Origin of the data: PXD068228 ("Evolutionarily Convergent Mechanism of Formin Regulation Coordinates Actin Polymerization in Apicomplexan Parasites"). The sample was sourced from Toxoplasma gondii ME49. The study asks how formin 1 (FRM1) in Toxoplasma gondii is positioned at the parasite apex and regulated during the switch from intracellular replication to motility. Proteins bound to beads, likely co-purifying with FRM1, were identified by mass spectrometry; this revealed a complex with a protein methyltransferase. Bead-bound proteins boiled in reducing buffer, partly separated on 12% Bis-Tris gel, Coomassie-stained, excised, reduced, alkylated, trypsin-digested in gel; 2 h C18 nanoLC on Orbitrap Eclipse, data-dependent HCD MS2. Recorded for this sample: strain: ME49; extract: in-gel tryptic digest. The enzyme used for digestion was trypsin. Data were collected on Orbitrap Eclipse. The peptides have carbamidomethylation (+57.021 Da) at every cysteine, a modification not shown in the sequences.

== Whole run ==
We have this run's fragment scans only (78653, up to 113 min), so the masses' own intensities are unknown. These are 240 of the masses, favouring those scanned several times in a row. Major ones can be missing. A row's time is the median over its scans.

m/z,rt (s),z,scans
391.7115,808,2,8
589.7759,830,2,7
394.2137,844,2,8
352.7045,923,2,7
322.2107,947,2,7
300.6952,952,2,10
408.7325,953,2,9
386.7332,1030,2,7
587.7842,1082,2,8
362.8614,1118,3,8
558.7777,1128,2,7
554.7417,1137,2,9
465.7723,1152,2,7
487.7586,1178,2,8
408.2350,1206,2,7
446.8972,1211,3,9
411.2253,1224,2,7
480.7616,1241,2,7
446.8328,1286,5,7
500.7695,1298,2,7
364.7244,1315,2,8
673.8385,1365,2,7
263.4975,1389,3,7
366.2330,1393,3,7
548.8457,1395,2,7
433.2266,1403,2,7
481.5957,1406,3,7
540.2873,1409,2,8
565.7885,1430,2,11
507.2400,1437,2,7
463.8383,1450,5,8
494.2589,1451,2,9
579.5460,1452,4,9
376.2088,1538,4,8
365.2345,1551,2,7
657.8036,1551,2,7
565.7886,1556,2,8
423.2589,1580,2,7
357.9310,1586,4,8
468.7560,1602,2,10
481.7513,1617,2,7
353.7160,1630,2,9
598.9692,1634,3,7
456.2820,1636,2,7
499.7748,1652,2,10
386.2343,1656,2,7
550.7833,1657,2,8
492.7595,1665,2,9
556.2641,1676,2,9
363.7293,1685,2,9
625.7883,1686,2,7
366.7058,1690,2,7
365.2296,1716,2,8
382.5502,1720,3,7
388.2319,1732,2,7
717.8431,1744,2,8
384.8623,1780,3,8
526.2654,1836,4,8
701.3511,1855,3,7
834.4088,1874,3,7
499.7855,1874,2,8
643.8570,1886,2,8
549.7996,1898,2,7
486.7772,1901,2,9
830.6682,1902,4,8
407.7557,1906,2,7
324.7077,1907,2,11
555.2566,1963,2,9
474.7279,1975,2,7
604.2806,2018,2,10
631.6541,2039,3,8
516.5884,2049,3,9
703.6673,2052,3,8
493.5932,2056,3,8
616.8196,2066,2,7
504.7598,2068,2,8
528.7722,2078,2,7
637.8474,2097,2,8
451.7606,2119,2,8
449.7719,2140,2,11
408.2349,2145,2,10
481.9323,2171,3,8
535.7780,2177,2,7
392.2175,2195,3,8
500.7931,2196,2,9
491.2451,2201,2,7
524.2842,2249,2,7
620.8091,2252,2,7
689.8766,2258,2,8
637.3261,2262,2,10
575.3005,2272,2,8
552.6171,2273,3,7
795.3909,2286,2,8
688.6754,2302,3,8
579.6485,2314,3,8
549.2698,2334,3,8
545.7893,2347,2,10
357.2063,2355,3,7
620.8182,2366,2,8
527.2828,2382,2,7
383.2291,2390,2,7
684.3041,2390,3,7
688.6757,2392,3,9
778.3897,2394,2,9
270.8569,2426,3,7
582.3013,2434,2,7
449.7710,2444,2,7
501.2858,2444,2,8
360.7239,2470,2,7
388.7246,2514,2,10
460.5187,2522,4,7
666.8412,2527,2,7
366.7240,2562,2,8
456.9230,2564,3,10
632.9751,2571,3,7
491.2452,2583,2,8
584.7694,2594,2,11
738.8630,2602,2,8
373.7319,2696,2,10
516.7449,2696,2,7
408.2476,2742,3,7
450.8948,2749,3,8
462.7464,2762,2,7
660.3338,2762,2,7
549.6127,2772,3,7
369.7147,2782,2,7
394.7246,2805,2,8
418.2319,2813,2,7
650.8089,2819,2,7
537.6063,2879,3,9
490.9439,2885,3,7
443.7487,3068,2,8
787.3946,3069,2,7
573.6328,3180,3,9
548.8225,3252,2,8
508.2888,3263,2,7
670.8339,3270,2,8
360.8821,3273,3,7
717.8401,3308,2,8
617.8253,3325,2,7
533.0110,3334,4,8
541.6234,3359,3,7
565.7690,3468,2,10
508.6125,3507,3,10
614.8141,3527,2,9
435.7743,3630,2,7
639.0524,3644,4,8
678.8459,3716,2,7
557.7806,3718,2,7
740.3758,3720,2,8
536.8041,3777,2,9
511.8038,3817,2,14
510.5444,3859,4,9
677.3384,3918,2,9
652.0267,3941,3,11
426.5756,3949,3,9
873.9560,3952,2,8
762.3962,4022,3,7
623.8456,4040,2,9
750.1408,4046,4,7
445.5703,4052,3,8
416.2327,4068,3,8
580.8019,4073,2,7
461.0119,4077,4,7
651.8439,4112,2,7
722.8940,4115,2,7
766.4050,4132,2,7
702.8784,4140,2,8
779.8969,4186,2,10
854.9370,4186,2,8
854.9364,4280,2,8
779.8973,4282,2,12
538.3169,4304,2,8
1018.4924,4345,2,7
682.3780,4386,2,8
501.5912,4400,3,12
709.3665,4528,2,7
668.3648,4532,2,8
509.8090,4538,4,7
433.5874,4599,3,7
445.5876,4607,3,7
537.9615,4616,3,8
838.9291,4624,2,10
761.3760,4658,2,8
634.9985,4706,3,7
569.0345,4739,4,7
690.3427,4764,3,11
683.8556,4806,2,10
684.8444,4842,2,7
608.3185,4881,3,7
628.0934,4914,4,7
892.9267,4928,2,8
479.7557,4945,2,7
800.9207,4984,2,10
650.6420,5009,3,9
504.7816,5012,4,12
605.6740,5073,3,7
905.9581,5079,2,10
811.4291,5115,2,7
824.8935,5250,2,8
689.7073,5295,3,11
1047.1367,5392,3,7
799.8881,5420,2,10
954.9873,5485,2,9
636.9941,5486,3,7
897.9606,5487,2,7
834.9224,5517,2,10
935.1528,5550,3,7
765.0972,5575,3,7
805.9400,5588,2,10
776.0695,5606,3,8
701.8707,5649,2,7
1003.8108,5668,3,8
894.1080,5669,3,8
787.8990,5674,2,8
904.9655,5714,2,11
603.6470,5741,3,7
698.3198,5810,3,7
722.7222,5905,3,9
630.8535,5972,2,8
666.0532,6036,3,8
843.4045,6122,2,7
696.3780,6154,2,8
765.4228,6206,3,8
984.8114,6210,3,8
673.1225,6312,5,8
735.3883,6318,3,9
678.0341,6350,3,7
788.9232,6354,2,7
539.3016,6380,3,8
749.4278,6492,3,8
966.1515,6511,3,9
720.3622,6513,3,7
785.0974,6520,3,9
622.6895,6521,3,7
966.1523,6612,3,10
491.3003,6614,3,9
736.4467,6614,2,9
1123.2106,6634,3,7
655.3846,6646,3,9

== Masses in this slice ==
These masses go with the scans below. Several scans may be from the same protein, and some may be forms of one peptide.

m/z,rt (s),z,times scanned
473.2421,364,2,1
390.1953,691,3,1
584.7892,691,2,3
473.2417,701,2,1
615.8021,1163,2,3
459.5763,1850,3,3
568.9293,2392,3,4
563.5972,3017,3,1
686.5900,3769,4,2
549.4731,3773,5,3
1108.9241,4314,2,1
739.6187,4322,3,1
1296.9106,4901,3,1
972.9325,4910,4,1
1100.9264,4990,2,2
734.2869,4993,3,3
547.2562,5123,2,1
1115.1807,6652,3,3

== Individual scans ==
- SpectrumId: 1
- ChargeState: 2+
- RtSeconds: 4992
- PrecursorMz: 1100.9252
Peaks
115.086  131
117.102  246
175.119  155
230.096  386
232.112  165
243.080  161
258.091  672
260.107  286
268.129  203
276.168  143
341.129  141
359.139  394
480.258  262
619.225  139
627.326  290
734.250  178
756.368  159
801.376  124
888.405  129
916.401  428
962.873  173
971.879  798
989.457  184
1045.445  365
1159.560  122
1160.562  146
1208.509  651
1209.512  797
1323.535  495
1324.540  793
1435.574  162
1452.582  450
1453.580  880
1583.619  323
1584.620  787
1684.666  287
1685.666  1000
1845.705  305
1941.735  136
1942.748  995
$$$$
Fragment assignments:
* 175.119 = y1
* 276.168 = y2
* 480.258 = y4
* 627.326 = y5
* 756.368 = y6
* 916.401 = y7
* 1045.445 = y8
* 1208.509 = y9
* 1323.535 = y10
* 1452.582 = y11
* 1583.619 = y12
* 1684.666 = y13
* 1941.735 = y15
* 260.107 = b2
* 962.873 = y15-NH3^2+
* 232.112 = a2
* 341.129 = internal PCT-H2O
* 359.139 = internal PCT
* 619.225 = internal PCTME
* 734.250 = internal PCTMED
* 1209.512 = y9 M+1
* 1324.540 = y10 M+1
Peptide candidates:
* VCPCTMEDYECEFGFTR (0.99)
From: Sortilin, putative (TGME49_290160, S8F3E1)

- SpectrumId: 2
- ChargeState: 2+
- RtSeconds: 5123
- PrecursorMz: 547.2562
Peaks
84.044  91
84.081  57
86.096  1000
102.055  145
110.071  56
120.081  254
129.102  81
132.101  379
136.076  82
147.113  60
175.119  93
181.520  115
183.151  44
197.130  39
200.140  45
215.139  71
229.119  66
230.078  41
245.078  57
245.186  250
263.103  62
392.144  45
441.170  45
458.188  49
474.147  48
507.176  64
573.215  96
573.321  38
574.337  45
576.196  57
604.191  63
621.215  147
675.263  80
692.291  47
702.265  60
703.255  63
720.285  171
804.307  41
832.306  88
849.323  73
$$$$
Fragment assignments:
* 132.101 = y1
* 245.186 = y2
* 263.103 = b2
* 392.144 = b3
* 507.176 = b4
* 621.215 = b5
* 720.285 = b6
* 849.323 = b7
* 604.191 = b5-NH3
* 702.265 = b6-H2O
* 703.255 = b6-NH3
* 832.306 = b7-NH3
* 692.291 = a6
* 229.119 = internal VE
* 230.078 = internal DN
* 245.078 = internal DE
* 458.188 = internal EDNV
* 474.147 = internal DEDN
* 84.044 = E-H2O immonium
* 86.096 = L/I immonium
* 102.055 = E immonium
* 120.081 = F immonium
Peptide candidates:
* FDEDNVELL (0.99)
From: Sortilin, putative (TGME49_290160, S8F3E1)

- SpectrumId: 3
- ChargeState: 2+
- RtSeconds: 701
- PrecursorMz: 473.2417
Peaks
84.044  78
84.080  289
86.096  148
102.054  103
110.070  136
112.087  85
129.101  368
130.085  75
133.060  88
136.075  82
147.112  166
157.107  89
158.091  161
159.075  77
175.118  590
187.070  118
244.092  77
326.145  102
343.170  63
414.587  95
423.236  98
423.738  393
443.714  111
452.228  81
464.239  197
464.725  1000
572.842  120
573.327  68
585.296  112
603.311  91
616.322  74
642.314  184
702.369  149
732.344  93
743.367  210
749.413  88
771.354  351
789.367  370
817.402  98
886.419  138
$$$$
Fragment assignments:
* 175.118 = y1
* 603.311 = y5
* 732.344 = y6
* 789.367 = y7
* 343.170 = b3
* 585.296 = b5
* 642.314 = b6
* 771.354 = b7
* 157.107 = y1-H2O
* 158.091 = y1-NH3
* 326.145 = b3-NH3
* 743.367 = a7
* 464.239 = parent-H2O^2+
* 464.725 = parent-NH3^2+
* 159.075 = internal GE-CO
* 187.070 = internal GE
* 84.044 = E-H2O immonium
* 86.096 = L/I immonium
* 102.054 = E immonium
* 112.087 = R-NH3 immonium
Peptide candidates:
* RGEELGER (0.99)
From: Sortilin, putative (TGME49_290160, S8F3E1)

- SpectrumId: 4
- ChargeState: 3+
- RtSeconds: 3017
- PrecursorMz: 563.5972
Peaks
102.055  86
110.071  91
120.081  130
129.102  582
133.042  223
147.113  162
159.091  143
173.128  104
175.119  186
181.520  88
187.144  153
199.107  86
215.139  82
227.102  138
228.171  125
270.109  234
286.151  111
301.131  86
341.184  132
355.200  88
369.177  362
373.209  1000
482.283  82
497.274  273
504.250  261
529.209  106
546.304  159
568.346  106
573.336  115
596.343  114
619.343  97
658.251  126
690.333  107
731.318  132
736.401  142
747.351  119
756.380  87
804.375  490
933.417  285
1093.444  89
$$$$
Fragment assignments:
* 147.113 = y1
* 373.209 = y3
* 504.250 = y4
* 690.333 = y5
* 747.351 = y6
* 804.375 = y7
* 933.417 = y8
* 1093.444 = y9
* 731.318 = y13^2+
* 228.171 = b2
* 497.274 = b5
* 596.343 = b6
* 756.380 = b7
* 129.102 = y1-H2O
* 355.200 = y3-H2O
* 568.346 = a6
* 199.107 = internal PE-CO
* 227.102 = internal PE
* 270.109 = internal PGD
* 301.131 = internal GGW
* 369.177 = internal VPGD
* 529.209 = internal PGDVC
* 658.251 = internal PGDVCE
* 102.055 = E immonium
* 133.042 = C(cam) immonium
* 159.091 = W immonium
Peptide candidates:
* KVPGDVCEGGWMPEK (0.99)
From: Sortilin, putative (TGME49_290160, S8F3E1)

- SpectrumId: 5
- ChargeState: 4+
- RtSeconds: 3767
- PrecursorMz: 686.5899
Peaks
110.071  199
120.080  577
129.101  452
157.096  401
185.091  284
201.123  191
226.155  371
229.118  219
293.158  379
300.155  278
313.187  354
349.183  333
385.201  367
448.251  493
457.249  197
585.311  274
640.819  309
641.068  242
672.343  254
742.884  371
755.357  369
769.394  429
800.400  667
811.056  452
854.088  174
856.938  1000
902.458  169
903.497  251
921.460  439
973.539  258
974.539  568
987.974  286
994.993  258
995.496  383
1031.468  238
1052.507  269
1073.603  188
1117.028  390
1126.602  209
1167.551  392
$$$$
Fragment assignments:
* 349.183 = y3
* 448.251 = y4
* 585.311 = y5
* 293.158 = y5^2+
* 672.343 = y6
* 769.394 = y7
* 385.201 = y7^2+
* 1126.602 = y10
* 457.249 = y12^3+
* 742.884 = y13^2+
* 800.400 = y14^2+
* 856.938 = y15^2+
* 921.460 = y16^2+
* 994.993 = y17^2+
* 1052.507 = y18^2+
* 1117.028 = y19^2+
* 1167.551 = y20^2+
* 811.056 = y21^3+
* 185.091 = b2
* 313.187 = b3
* 157.096 = b3^2+
* 755.357 = b7
* 1031.468 = b9
* 987.974 = b17^2+
* 201.123 = internal LD-CO
* 226.155 = internal PK
* 229.118 = internal LD
* 110.071 = H immonium
* 120.080 = F immonium
* 995.496 = y17^2+ M+1
Peptide candidates:
* SPKPTEDFELDDSRPLFPSHVSSR (0.99)
From: Sortilin, putative (TGME49_290160, S8F3E1)

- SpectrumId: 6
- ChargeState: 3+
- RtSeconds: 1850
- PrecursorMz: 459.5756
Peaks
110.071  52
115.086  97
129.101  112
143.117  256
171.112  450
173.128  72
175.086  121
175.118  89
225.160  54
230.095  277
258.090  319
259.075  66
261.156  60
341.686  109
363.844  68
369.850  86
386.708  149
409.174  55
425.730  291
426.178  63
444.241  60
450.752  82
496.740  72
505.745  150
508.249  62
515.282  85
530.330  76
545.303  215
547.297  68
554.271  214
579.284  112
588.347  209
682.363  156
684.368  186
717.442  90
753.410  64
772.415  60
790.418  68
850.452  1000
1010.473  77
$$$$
Fragment assignments:
* 175.118 = y1
* 545.303 = y5
* 682.363 = y6
* 341.686 = y6^2+
* 850.452 = y8
* 425.730 = y8^2+
* 1010.473 = y9
* 505.745 = y9^2+
* 554.271 = y10^2+
* 369.850 = y10^3+
* 171.112 = b2
* 496.740 = y9-H2O^2+
* 143.117 = a2
* 230.095 = internal PC-CO
* 258.090 = internal PC
* 426.178 = internal PCPA
* 110.071 = H immonium
Peptide candidates:
* VAVPCPAHSPVSR (0.99)
From: Sortilin, putative (TGME49_290160, S8F3E1)

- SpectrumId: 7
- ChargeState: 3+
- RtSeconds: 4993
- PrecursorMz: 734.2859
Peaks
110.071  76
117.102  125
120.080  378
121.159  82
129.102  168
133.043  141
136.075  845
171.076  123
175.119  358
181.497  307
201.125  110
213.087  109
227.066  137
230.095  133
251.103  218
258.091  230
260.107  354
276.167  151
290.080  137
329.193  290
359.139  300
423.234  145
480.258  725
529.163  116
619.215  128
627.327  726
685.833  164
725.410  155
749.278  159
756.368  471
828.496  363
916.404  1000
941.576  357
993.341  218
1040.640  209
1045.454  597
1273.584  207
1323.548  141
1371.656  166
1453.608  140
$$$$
The same neutral mass as scan 1, in a different charge state and at about the same time. Shared peaks include that scan's y1, y2, y4, y5, y6, y7, y8 and y10.
Fragment assignments:
* 175.119 = y1
* 276.167 = y2
* 423.234 = y3
* 480.258 = y4
* 627.327 = y5
* 756.368 = y6
* 916.404 = y7
* 1045.454 = y8
* 1323.548 = y10
* 260.107 = b2
* 749.278 = b6
* 993.341 = b8
* 230.095 = internal CP-CO
* 258.091 = internal CP
* 290.080 = internal EC
* 359.139 = internal PCT
* 120.080 = F immonium
* 133.043 = C(cam) immonium
* 136.075 = Y immonium
Peptide candidates:
* VCPCTMEDYECEFGFTR (0.99)
From: Sortilin, putative (TGME49_290160, S8F3E1)

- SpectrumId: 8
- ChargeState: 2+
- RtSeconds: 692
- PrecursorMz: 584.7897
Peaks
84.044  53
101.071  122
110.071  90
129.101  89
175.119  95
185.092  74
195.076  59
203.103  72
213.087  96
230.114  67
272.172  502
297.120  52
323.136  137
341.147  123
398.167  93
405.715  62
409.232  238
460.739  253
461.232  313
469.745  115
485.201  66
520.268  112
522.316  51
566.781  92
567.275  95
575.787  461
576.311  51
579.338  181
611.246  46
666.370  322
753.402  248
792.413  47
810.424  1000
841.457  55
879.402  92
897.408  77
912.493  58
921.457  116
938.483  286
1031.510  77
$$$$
Fragment assignments:
* 175.119 = y1
* 272.172 = y2
* 409.232 = y3
* 522.316 = y4
* 579.338 = y5
* 666.370 = y6
* 753.402 = y7
* 810.424 = y8
* 405.715 = y8^2+
* 938.483 = y9
* 469.745 = y9^2+
* 520.268 = y10^2+
* 897.408 = b9
* 792.413 = y8-H2O
* 921.457 = y9-NH3
* 460.739 = y9-H2O^2+
* 461.232 = y9-NH3^2+
* 213.087 = b2-H2O
* 341.147 = b3-H2O
* 398.167 = b4-H2O
* 485.201 = b5-H2O
* 879.402 = b9-H2O
* 203.103 = a2
* 575.787 = parent-H2O^2+
* 230.114 = internal TQ
* 84.044 = E-H2O immonium
* 101.071 = Q immonium
* 110.071 = H immonium
Peptide candidates:
* ETQGSSGLHPR (0.99)
From: Sortilin, putative (TGME49_290160, S8F3E1)

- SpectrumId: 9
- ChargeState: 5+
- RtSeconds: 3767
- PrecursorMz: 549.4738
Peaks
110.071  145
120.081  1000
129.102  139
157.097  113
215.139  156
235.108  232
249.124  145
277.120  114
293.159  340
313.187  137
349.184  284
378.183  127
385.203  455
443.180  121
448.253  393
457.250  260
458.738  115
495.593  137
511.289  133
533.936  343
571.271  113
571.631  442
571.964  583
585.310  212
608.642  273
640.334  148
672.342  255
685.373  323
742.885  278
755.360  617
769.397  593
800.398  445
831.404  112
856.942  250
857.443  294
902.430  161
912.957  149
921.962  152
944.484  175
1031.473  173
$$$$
Same neutral mass as scan 5, in a different charge state and at about the same time. Recurring here: that scan's y5^2+, y6, y7, y7^2+, y12^3+, y13^2+, y14^2+ and y15^2+.
Fragment assignments:
* 349.184 = y3
* 448.253 = y4
* 585.310 = y5
* 293.159 = y5^2+
* 672.342 = y6
* 769.397 = y7
* 385.203 = y7^2+
* 458.738 = y8^2+
* 685.373 = y12^2+
* 457.250 = y12^3+
* 742.885 = y13^2+
* 495.593 = y13^3+
* 800.398 = y14^2+
* 533.936 = y14^3+
* 856.942 = y15^2+
* 571.631 = y15^3+
* 313.187 = b3
* 157.097 = b3^2+
* 511.289 = b5
* 640.334 = b6
* 755.360 = b7
* 378.183 = b7^2+
* 902.430 = b8
* 1031.473 = b9
* 912.957 = y16-NH3^2+
* 249.124 = internal FE-CO
* 277.120 = internal FE
* 443.180 = internal PTED
* 110.071 = H immonium
* 120.081 = F immonium
* 571.964 = y15^3+ M+1
* 857.443 = y15^2+ M+1
Peptide candidates:
* SPKPTEDFELDDSRPLFPSHVSSR (0.99)
From: Sortilin, putative (TGME49_290160, S8F3E1)

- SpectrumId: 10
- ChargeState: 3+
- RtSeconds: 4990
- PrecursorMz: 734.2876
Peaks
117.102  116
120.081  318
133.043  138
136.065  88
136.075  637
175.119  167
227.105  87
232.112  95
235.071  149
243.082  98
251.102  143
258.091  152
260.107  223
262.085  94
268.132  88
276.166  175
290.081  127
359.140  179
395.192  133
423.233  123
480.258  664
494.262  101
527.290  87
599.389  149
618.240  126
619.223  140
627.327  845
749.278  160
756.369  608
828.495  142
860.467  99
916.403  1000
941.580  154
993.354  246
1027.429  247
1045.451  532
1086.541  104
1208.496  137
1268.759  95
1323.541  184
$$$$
Same precursor as scan 7 and at about the same time. Recurring here: scan 7's y2, y3, y4, y5, y6, y7, y8 and y10.
Fragment assignments:
* 175.119 = y1
* 276.166 = y2
* 423.233 = y3
* 480.258 = y4
* 627.327 = y5
* 756.369 = y6
* 916.403 = y7
* 1045.451 = y8
* 1208.496 = y9
* 1323.541 = y10
* 260.107 = b2
* 618.240 = b5
* 749.278 = b6
* 993.354 = b8
* 1027.429 = y8-H2O
* 232.112 = a2
* 258.091 = internal CP
* 262.085 = internal CT
* 290.081 = internal EC
* 359.140 = internal PCT
* 619.223 = internal PCTME
* 120.081 = F immonium
* 133.043 = C(cam) immonium
* 136.075 = Y immonium
Peptide candidates:
* VCPCTMEDYECEFGFTR (0.99)
From: Sortilin, putative (TGME49_290160, S8F3E1)

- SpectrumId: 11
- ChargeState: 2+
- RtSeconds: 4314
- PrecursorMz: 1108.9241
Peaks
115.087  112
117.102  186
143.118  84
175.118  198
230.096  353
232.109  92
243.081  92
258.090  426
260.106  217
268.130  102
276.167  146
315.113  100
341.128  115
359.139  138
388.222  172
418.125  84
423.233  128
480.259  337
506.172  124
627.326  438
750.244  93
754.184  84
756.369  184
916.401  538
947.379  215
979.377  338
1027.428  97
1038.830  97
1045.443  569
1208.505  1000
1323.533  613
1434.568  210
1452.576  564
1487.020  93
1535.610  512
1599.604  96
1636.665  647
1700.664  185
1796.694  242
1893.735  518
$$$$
Compared with scan 10, the neutral mass is about 15.99 Da heavier. Shared peaks include that scan's y3, y4, y5, y6, y7, y8, y9 and y10.
Fragment assignments:
* 175.118 = y1
* 276.167 = y2
* 423.233 = y3
* 480.259 = y4
* 627.326 = y5
* 756.369 = y6
* 916.401 = y7
* 1045.443 = y8
* 1208.505 = y9
* 1323.533 = y10
* 1452.576 = y11
* 1599.604 = y12
* 1700.664 = y13
* 979.377 = y15^2+
* 260.106 = b2
* 1027.428 = y8-H2O
* 1434.568 = y11-H2O
* 1535.610 = y12-CH4SO
* 1636.665 = y13-CH4SO
* 1796.694 = y14-CH4SO
* 1893.735 = y15-CH4SO
* 947.379 = y15-CH4SO^2+
* 232.109 = a2
* 230.096 = internal CP-CO
* 258.090 = internal CP
* 341.128 = internal PCT-H2O
* 359.139 = internal PCT
* 418.125 = internal CPC
* 506.172 = internal PCTM(ox)
* 750.244 = internal PCTM(ox)ED
Peptide candidates:
* VCPCTM(ox)EDYECEFGFTR (0.99)
From: Sortilin, putative (TGME49_290160, S8F3E1)

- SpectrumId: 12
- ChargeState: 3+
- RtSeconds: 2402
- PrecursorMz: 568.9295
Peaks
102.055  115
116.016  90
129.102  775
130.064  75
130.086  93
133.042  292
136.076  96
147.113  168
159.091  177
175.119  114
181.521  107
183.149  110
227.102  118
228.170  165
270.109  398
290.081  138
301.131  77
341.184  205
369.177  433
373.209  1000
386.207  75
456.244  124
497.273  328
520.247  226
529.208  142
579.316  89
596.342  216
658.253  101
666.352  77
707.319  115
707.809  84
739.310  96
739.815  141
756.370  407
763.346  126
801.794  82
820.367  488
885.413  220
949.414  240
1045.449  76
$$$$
Relative to scan 4, this peptide measures about 16.00 Da heavier. The peaks in common include scan 4's b2, b5, b6, b7, y1 and y3. Shifted by that mass, divided by the ion's charge: scan 4's y4 to 520.247, y6 to 763.346, y7 to 820.367, y8 to 949.414, y13^2+ to 739.310.
Fragment assignments:
* 147.113 = y1
* 373.209 = y3
* 520.247 = y4
* 763.346 = y6
* 820.367 = y7
* 949.414 = y8
* 739.310 = y13^2+
* 228.170 = b2
* 497.273 = b5
* 596.342 = b6
* 756.370 = b7
* 885.413 = b8
* 129.102 = y1-H2O
* 130.086 = y1-NH3
* 456.244 = y4-CH4SO
* 1045.449 = y9-CH4SO
* 579.316 = b6-NH3
* 227.102 = internal PE
* 270.109 = internal PGD
* 290.081 = internal CE
* 301.131 = internal GGW
* 369.177 = internal VPGD
* 529.208 = internal PGDVC
* 658.253 = internal PGDVCE
* 102.055 = E immonium
* 133.042 = C(cam) immonium
* 159.091 = W immonium
* 739.815 = y13^2+ M+1
Peptide candidates:
* KVPGDVCEGGWM(ox)PEK (0.99)
From: Sortilin, putative (TGME49_290160, S8F3E1)

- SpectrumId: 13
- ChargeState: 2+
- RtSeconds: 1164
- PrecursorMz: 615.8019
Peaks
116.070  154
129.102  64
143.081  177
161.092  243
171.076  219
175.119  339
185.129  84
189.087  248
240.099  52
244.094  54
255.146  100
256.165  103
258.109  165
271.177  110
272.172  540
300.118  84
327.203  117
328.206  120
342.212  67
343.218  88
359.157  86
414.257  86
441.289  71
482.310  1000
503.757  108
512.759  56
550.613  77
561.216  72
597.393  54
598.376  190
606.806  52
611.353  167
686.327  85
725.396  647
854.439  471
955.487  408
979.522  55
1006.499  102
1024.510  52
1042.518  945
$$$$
Fragment assignments:
* 175.119 = y1
* 272.172 = y2
* 482.310 = y4
* 611.353 = y5
* 725.396 = y6
* 854.439 = y7
* 955.487 = y8
* 1042.518 = y9
* 189.087 = b2
* 255.146 = y2-NH3
* 1024.510 = y9-H2O
* 512.759 = y9-H2O^2+
* 171.076 = b2-H2O
* 258.109 = b3-H2O
* 359.157 = b4-H2O
* 161.092 = a2
* 244.094 = internal EN
Peptide candidates:
* STSTENEPIPR (0.99)
From: Sortilin, putative (TGME49_290160, S8F3E1)

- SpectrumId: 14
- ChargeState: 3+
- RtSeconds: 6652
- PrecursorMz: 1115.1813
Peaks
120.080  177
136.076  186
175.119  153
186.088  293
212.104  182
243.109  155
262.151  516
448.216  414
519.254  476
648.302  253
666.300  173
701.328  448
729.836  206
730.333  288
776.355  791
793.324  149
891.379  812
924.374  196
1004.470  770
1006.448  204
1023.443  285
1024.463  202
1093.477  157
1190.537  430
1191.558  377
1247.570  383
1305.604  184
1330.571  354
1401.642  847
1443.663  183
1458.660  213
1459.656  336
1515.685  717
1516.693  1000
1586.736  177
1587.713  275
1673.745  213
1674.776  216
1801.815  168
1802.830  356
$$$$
Fragment assignments:
* 175.119 = y1
* 262.151 = y2
* 448.216 = y4
* 519.254 = y5
* 648.302 = y6
* 776.355 = y7
* 891.379 = y8
* 1004.470 = y9
* 1190.537 = y10
* 1247.570 = y11
* 1401.642 = y13
* 701.328 = y13^2+
* 1458.660 = y14
* 729.836 = y14^2+
* 1515.685 = y15
* 1586.736 = y16
* 1673.745 = y17
* 1801.815 = y19
* 186.088 = b2
* 243.109 = b3
* 924.374 = b9
* 1023.443 = b10
* 1330.571 = b13
* 1443.663 = b14
* 793.324 = b8-NH3
* 1093.477 = b11-NH3
* 212.104 = internal GGP
* 120.080 = F immonium
* 136.076 = Y immonium
* 730.333 = y14^2+ M+1
* 1459.656 = y14 M+1
* 1516.693 = y15 M+1
* 1802.830 = y19 M+1
Peptide candidates:
* NAGFDSFANVSYGLVGASAGGPGGWLDQEAGESR (0.99)
From: Sortilin, putative (TGME49_290160, S8F3E1)

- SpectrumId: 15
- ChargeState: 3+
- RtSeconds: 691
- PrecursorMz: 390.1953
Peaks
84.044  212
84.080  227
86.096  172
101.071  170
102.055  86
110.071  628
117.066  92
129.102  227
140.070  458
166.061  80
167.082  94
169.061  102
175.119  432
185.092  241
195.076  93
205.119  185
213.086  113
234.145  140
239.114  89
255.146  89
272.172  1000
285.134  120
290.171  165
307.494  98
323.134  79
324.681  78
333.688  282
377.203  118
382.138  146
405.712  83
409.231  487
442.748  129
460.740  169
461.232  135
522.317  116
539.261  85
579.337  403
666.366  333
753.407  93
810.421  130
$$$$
The same neutral mass as scan 8, at another charge and at about the same time. Shared peaks include that scan's y2, y3, y4, y5, y6, y7, y8 and y8^2+.
Fragment assignments:
* 175.119 = y1
* 272.172 = y2
* 409.231 = y3
* 205.119 = y3^2+
* 522.317 = y4
* 579.337 = y5
* 290.171 = y5^2+
* 666.366 = y6
* 333.688 = y6^2+
* 753.407 = y7
* 377.203 = y7^2+
* 810.421 = y8
* 405.712 = y8^2+
* 255.146 = y2-NH3
* 324.681 = y6-H2O^2+
* 460.740 = y9-H2O^2+
* 461.232 = y9-NH3^2+
* 213.086 = b2-H2O
* 102.055 = a1
* 84.044 = E-H2O immonium
* 86.096 = L/I immonium
* 101.071 = Q immonium
* 110.071 = H immonium
Peptide candidates:
* ETQGSSGLHPR (0.99)
From: Sortilin, putative (TGME49_290160, S8F3E1)

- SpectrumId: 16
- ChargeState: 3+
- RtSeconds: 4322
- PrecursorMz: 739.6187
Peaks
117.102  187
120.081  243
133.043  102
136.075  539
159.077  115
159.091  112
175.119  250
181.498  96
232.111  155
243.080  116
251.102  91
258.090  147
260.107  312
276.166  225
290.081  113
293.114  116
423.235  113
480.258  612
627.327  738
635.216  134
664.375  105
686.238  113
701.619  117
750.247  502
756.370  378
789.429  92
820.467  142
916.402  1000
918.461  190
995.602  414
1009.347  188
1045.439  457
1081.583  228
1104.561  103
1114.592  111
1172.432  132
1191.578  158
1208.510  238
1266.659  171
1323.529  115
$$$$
The same neutral mass as scan 11, at another charge and at about the same time. Shared peaks include scan 11's y3, y4, y5, y6, y7, y8, y9 and y10.
Fragment assignments:
* 175.119 = y1
* 276.166 = y2
* 423.235 = y3
* 480.258 = y4
* 627.327 = y5
* 756.370 = y6
* 916.402 = y7
* 1045.439 = y8
* 1208.510 = y9
* 1323.529 = y10
* 260.107 = b2
* 1009.347 = b8
* 232.111 = a2
* 258.090 = internal CP
* 290.081 = internal EC
* 293.114 = internal YE
* 635.216 = internal PCTM(ox)E
* 750.247 = internal PCTM(ox)ED
* 120.081 = F immonium
* 133.043 = C(cam) immonium
* 136.075 = Y immonium
Peptide candidates:
* VCPCTM(ox)EDYECEFGFTR (0.99)
From: Sortilin, putative (TGME49_290160, S8F3E1)

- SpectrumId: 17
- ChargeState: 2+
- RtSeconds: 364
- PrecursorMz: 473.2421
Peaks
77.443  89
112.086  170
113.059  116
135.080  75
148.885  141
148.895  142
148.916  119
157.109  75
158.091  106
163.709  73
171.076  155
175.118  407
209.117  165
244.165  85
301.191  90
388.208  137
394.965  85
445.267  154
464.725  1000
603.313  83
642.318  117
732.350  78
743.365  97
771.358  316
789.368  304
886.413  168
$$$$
The same precursor as scan 3, but 6 min earlier. The peaks in common include that scan's b6, b7, y1, y5, y6 and y7.
Fragment assignments:
* 175.118 = y1
* 603.313 = y5
* 732.350 = y6
* 789.368 = y7
* 642.318 = b6
* 771.358 = b7
* 157.109 = y1-H2O
* 158.091 = y1-NH3
* 743.365 = a7
* 464.725 = parent-NH3^2+
* 112.086 = R-NH3 immonium
Peptide candidates:
* RGEELGER (0.98)
From: Sortilin, putative (TGME49_290160, S8F3E1)

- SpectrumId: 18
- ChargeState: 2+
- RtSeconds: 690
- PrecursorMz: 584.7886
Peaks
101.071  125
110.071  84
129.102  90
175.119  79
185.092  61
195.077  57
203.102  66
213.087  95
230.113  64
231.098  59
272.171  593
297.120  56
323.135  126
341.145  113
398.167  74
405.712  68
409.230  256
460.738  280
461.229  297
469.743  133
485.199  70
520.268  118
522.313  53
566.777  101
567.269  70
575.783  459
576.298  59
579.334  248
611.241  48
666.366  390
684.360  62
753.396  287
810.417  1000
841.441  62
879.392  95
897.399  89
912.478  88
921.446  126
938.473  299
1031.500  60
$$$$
The same neutral mass as scan 15, in a different charge state and at about the same time. Shared peaks include that scan's y2, y3, y4, y5, y6, y7, y8 and y8^2+.
Fragment assignments:
* 175.119 = y1
* 272.171 = y2
* 409.230 = y3
* 522.313 = y4
* 579.334 = y5
* 666.366 = y6
* 753.396 = y7
* 810.417 = y8
* 405.712 = y8^2+
* 938.473 = y9
* 469.743 = y9^2+
* 520.268 = y10^2+
* 231.098 = b2
* 897.399 = b9
* 921.446 = y9-NH3
* 460.738 = y9-H2O^2+
* 461.229 = y9-NH3^2+
* 213.087 = b2-H2O
* 341.145 = b3-H2O
* 398.167 = b4-H2O
* 485.199 = b5-H2O
* 879.392 = b9-H2O
* 203.102 = a2
* 575.783 = parent-H2O^2+
* 230.113 = internal TQ
* 101.071 = Q immonium
* 110.071 = H immonium
Peptide candidates:
* ETQGSSGLHPR (0.99)
From: Sortilin, putative (TGME49_290160, S8F3E1)

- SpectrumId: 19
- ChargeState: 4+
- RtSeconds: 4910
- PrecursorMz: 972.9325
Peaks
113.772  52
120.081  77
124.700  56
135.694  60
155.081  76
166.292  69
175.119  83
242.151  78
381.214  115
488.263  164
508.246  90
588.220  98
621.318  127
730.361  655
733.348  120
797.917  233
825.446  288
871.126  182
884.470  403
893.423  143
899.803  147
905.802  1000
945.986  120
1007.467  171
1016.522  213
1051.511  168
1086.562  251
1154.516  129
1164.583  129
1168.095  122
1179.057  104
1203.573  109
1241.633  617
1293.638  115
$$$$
Fragment assignments:
* 175.119 = y1
* 488.263 = y5
* 730.361 = y8
* 893.423 = y9
* 1007.467 = y10
* 733.348 = y14^2+
* 508.246 = b4
* 1051.511 = b9
* 1293.638 = b11
* 120.081 = F immonium
Peptide candidates:
* SKYEPELGFIEAEQDENEEDAPTLM(ox)NYGNAAGGQR (0.90)
From: Sortilin, putative (TGME49_290160, S8F3E1)

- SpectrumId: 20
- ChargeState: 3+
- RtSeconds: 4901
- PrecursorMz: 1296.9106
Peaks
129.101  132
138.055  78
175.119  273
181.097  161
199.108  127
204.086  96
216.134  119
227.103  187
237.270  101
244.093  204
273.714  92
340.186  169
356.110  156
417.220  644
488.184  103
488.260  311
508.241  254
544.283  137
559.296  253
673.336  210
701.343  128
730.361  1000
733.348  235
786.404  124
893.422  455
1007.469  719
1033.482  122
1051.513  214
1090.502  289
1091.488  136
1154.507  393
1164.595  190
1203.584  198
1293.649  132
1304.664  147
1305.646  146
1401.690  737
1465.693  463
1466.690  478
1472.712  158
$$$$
Same neutral mass as scan 19, at another charge and at about the same time. Shared peaks include that scan's b9, b11, y1, y5, y8, y9, y10 and y14^2+.
Fragment assignments:
* 175.119 = y1
* 417.220 = y4
* 488.260 = y5
* 559.296 = y6
* 673.336 = y7
* 730.361 = y8
* 893.422 = y9
* 1007.469 = y10
* 1154.507 = y11
* 1465.693 = y14
* 733.348 = y14^2+
* 216.134 = b2
* 508.241 = b4
* 1051.513 = b9
* 1164.595 = b10
* 1293.649 = b11
* 1090.502 = y11-CH4SO
* 1203.584 = y12-CH4SO
* 1401.690 = y14-CH4SO
* 701.343 = y14-CH4SO^2+
* 199.108 = b2-NH3
* 181.097 = b3-H2O^2+
* 227.103 = internal EP
* 244.093 = internal QD
* 340.186 = internal PEL
* 1466.690 = y14 M+1
Peptide candidates:
* SKYEPELGFIEAEQDENEEDAPTLM(ox)NYGNAAGGQR (0.90)
From: Sortilin, putative (TGME49_290160, S8F3E1)

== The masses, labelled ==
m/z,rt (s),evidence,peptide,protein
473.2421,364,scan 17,RGEELGER,"Sortilin, putative (S8F3E1)"
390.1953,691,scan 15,ETQGSSGLHPR,"Sortilin, putative (S8F3E1)"
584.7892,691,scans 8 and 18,ETQGSSGLHPR,"Sortilin, putative (S8F3E1)"
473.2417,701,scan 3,RGEELGER,"Sortilin, putative (S8F3E1)"
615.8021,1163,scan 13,STSTENEPIPR,"Sortilin, putative (S8F3E1)"
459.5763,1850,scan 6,VAVPCPAHSPVSR,"Sortilin, putative (S8F3E1)"
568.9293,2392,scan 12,KVPGDVCEGGWM(ox)PEK,"Sortilin, putative (S8F3E1)"
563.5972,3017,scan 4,KVPGDVCEGGWMPEK,"Sortilin, putative (S8F3E1)"
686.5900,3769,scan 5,SPKPTEDFELDDSRPLFPSHVSSR,"Sortilin, putative (S8F3E1)"
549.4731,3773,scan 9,SPKPTEDFELDDSRPLFPSHVSSR,"Sortilin, putative (S8F3E1)"
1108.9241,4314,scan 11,VCPCTM(ox)EDYECEFGFTR,"Sortilin, putative (S8F3E1)"
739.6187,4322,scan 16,VCPCTM(ox)EDYECEFGFTR,"Sortilin, putative (S8F3E1)"
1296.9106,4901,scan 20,SKYEPELGFIEAEQDENEEDAPTLM(ox)NYGNAAGGQR,"Sortilin, putative (S8F3E1)"
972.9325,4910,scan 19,SKYEPELGFIEAEQDENEEDAPTLM(ox)NYGNAAGGQR,"Sortilin, putative (S8F3E1)"
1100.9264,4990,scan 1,VCPCTMEDYECEFGFTR,"Sortilin, putative (S8F3E1)"
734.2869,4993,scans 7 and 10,VCPCTMEDYECEFGFTR,"Sortilin, putative (S8F3E1)"
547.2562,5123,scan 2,FDEDNVELL,"Sortilin, putative (S8F3E1)"
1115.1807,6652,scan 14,NAGFDSFANVSYGLVGASAGGPGGWLDQEAGESR,"Sortilin, putative (S8F3E1)"

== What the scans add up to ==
- Scans 1, 2, 3, 4, 5, 6, 7, 8, 9, 10, 11, 12, 13, 14, 15, 16, 17, 18, 19 and 20: 10 peptides of Sortilin, putative (TGME49_290160, S8F3E1). These scans cover residues 762-778, 829-856, 890-966, 974-1019 and 1025-1033 of its 1033 residues.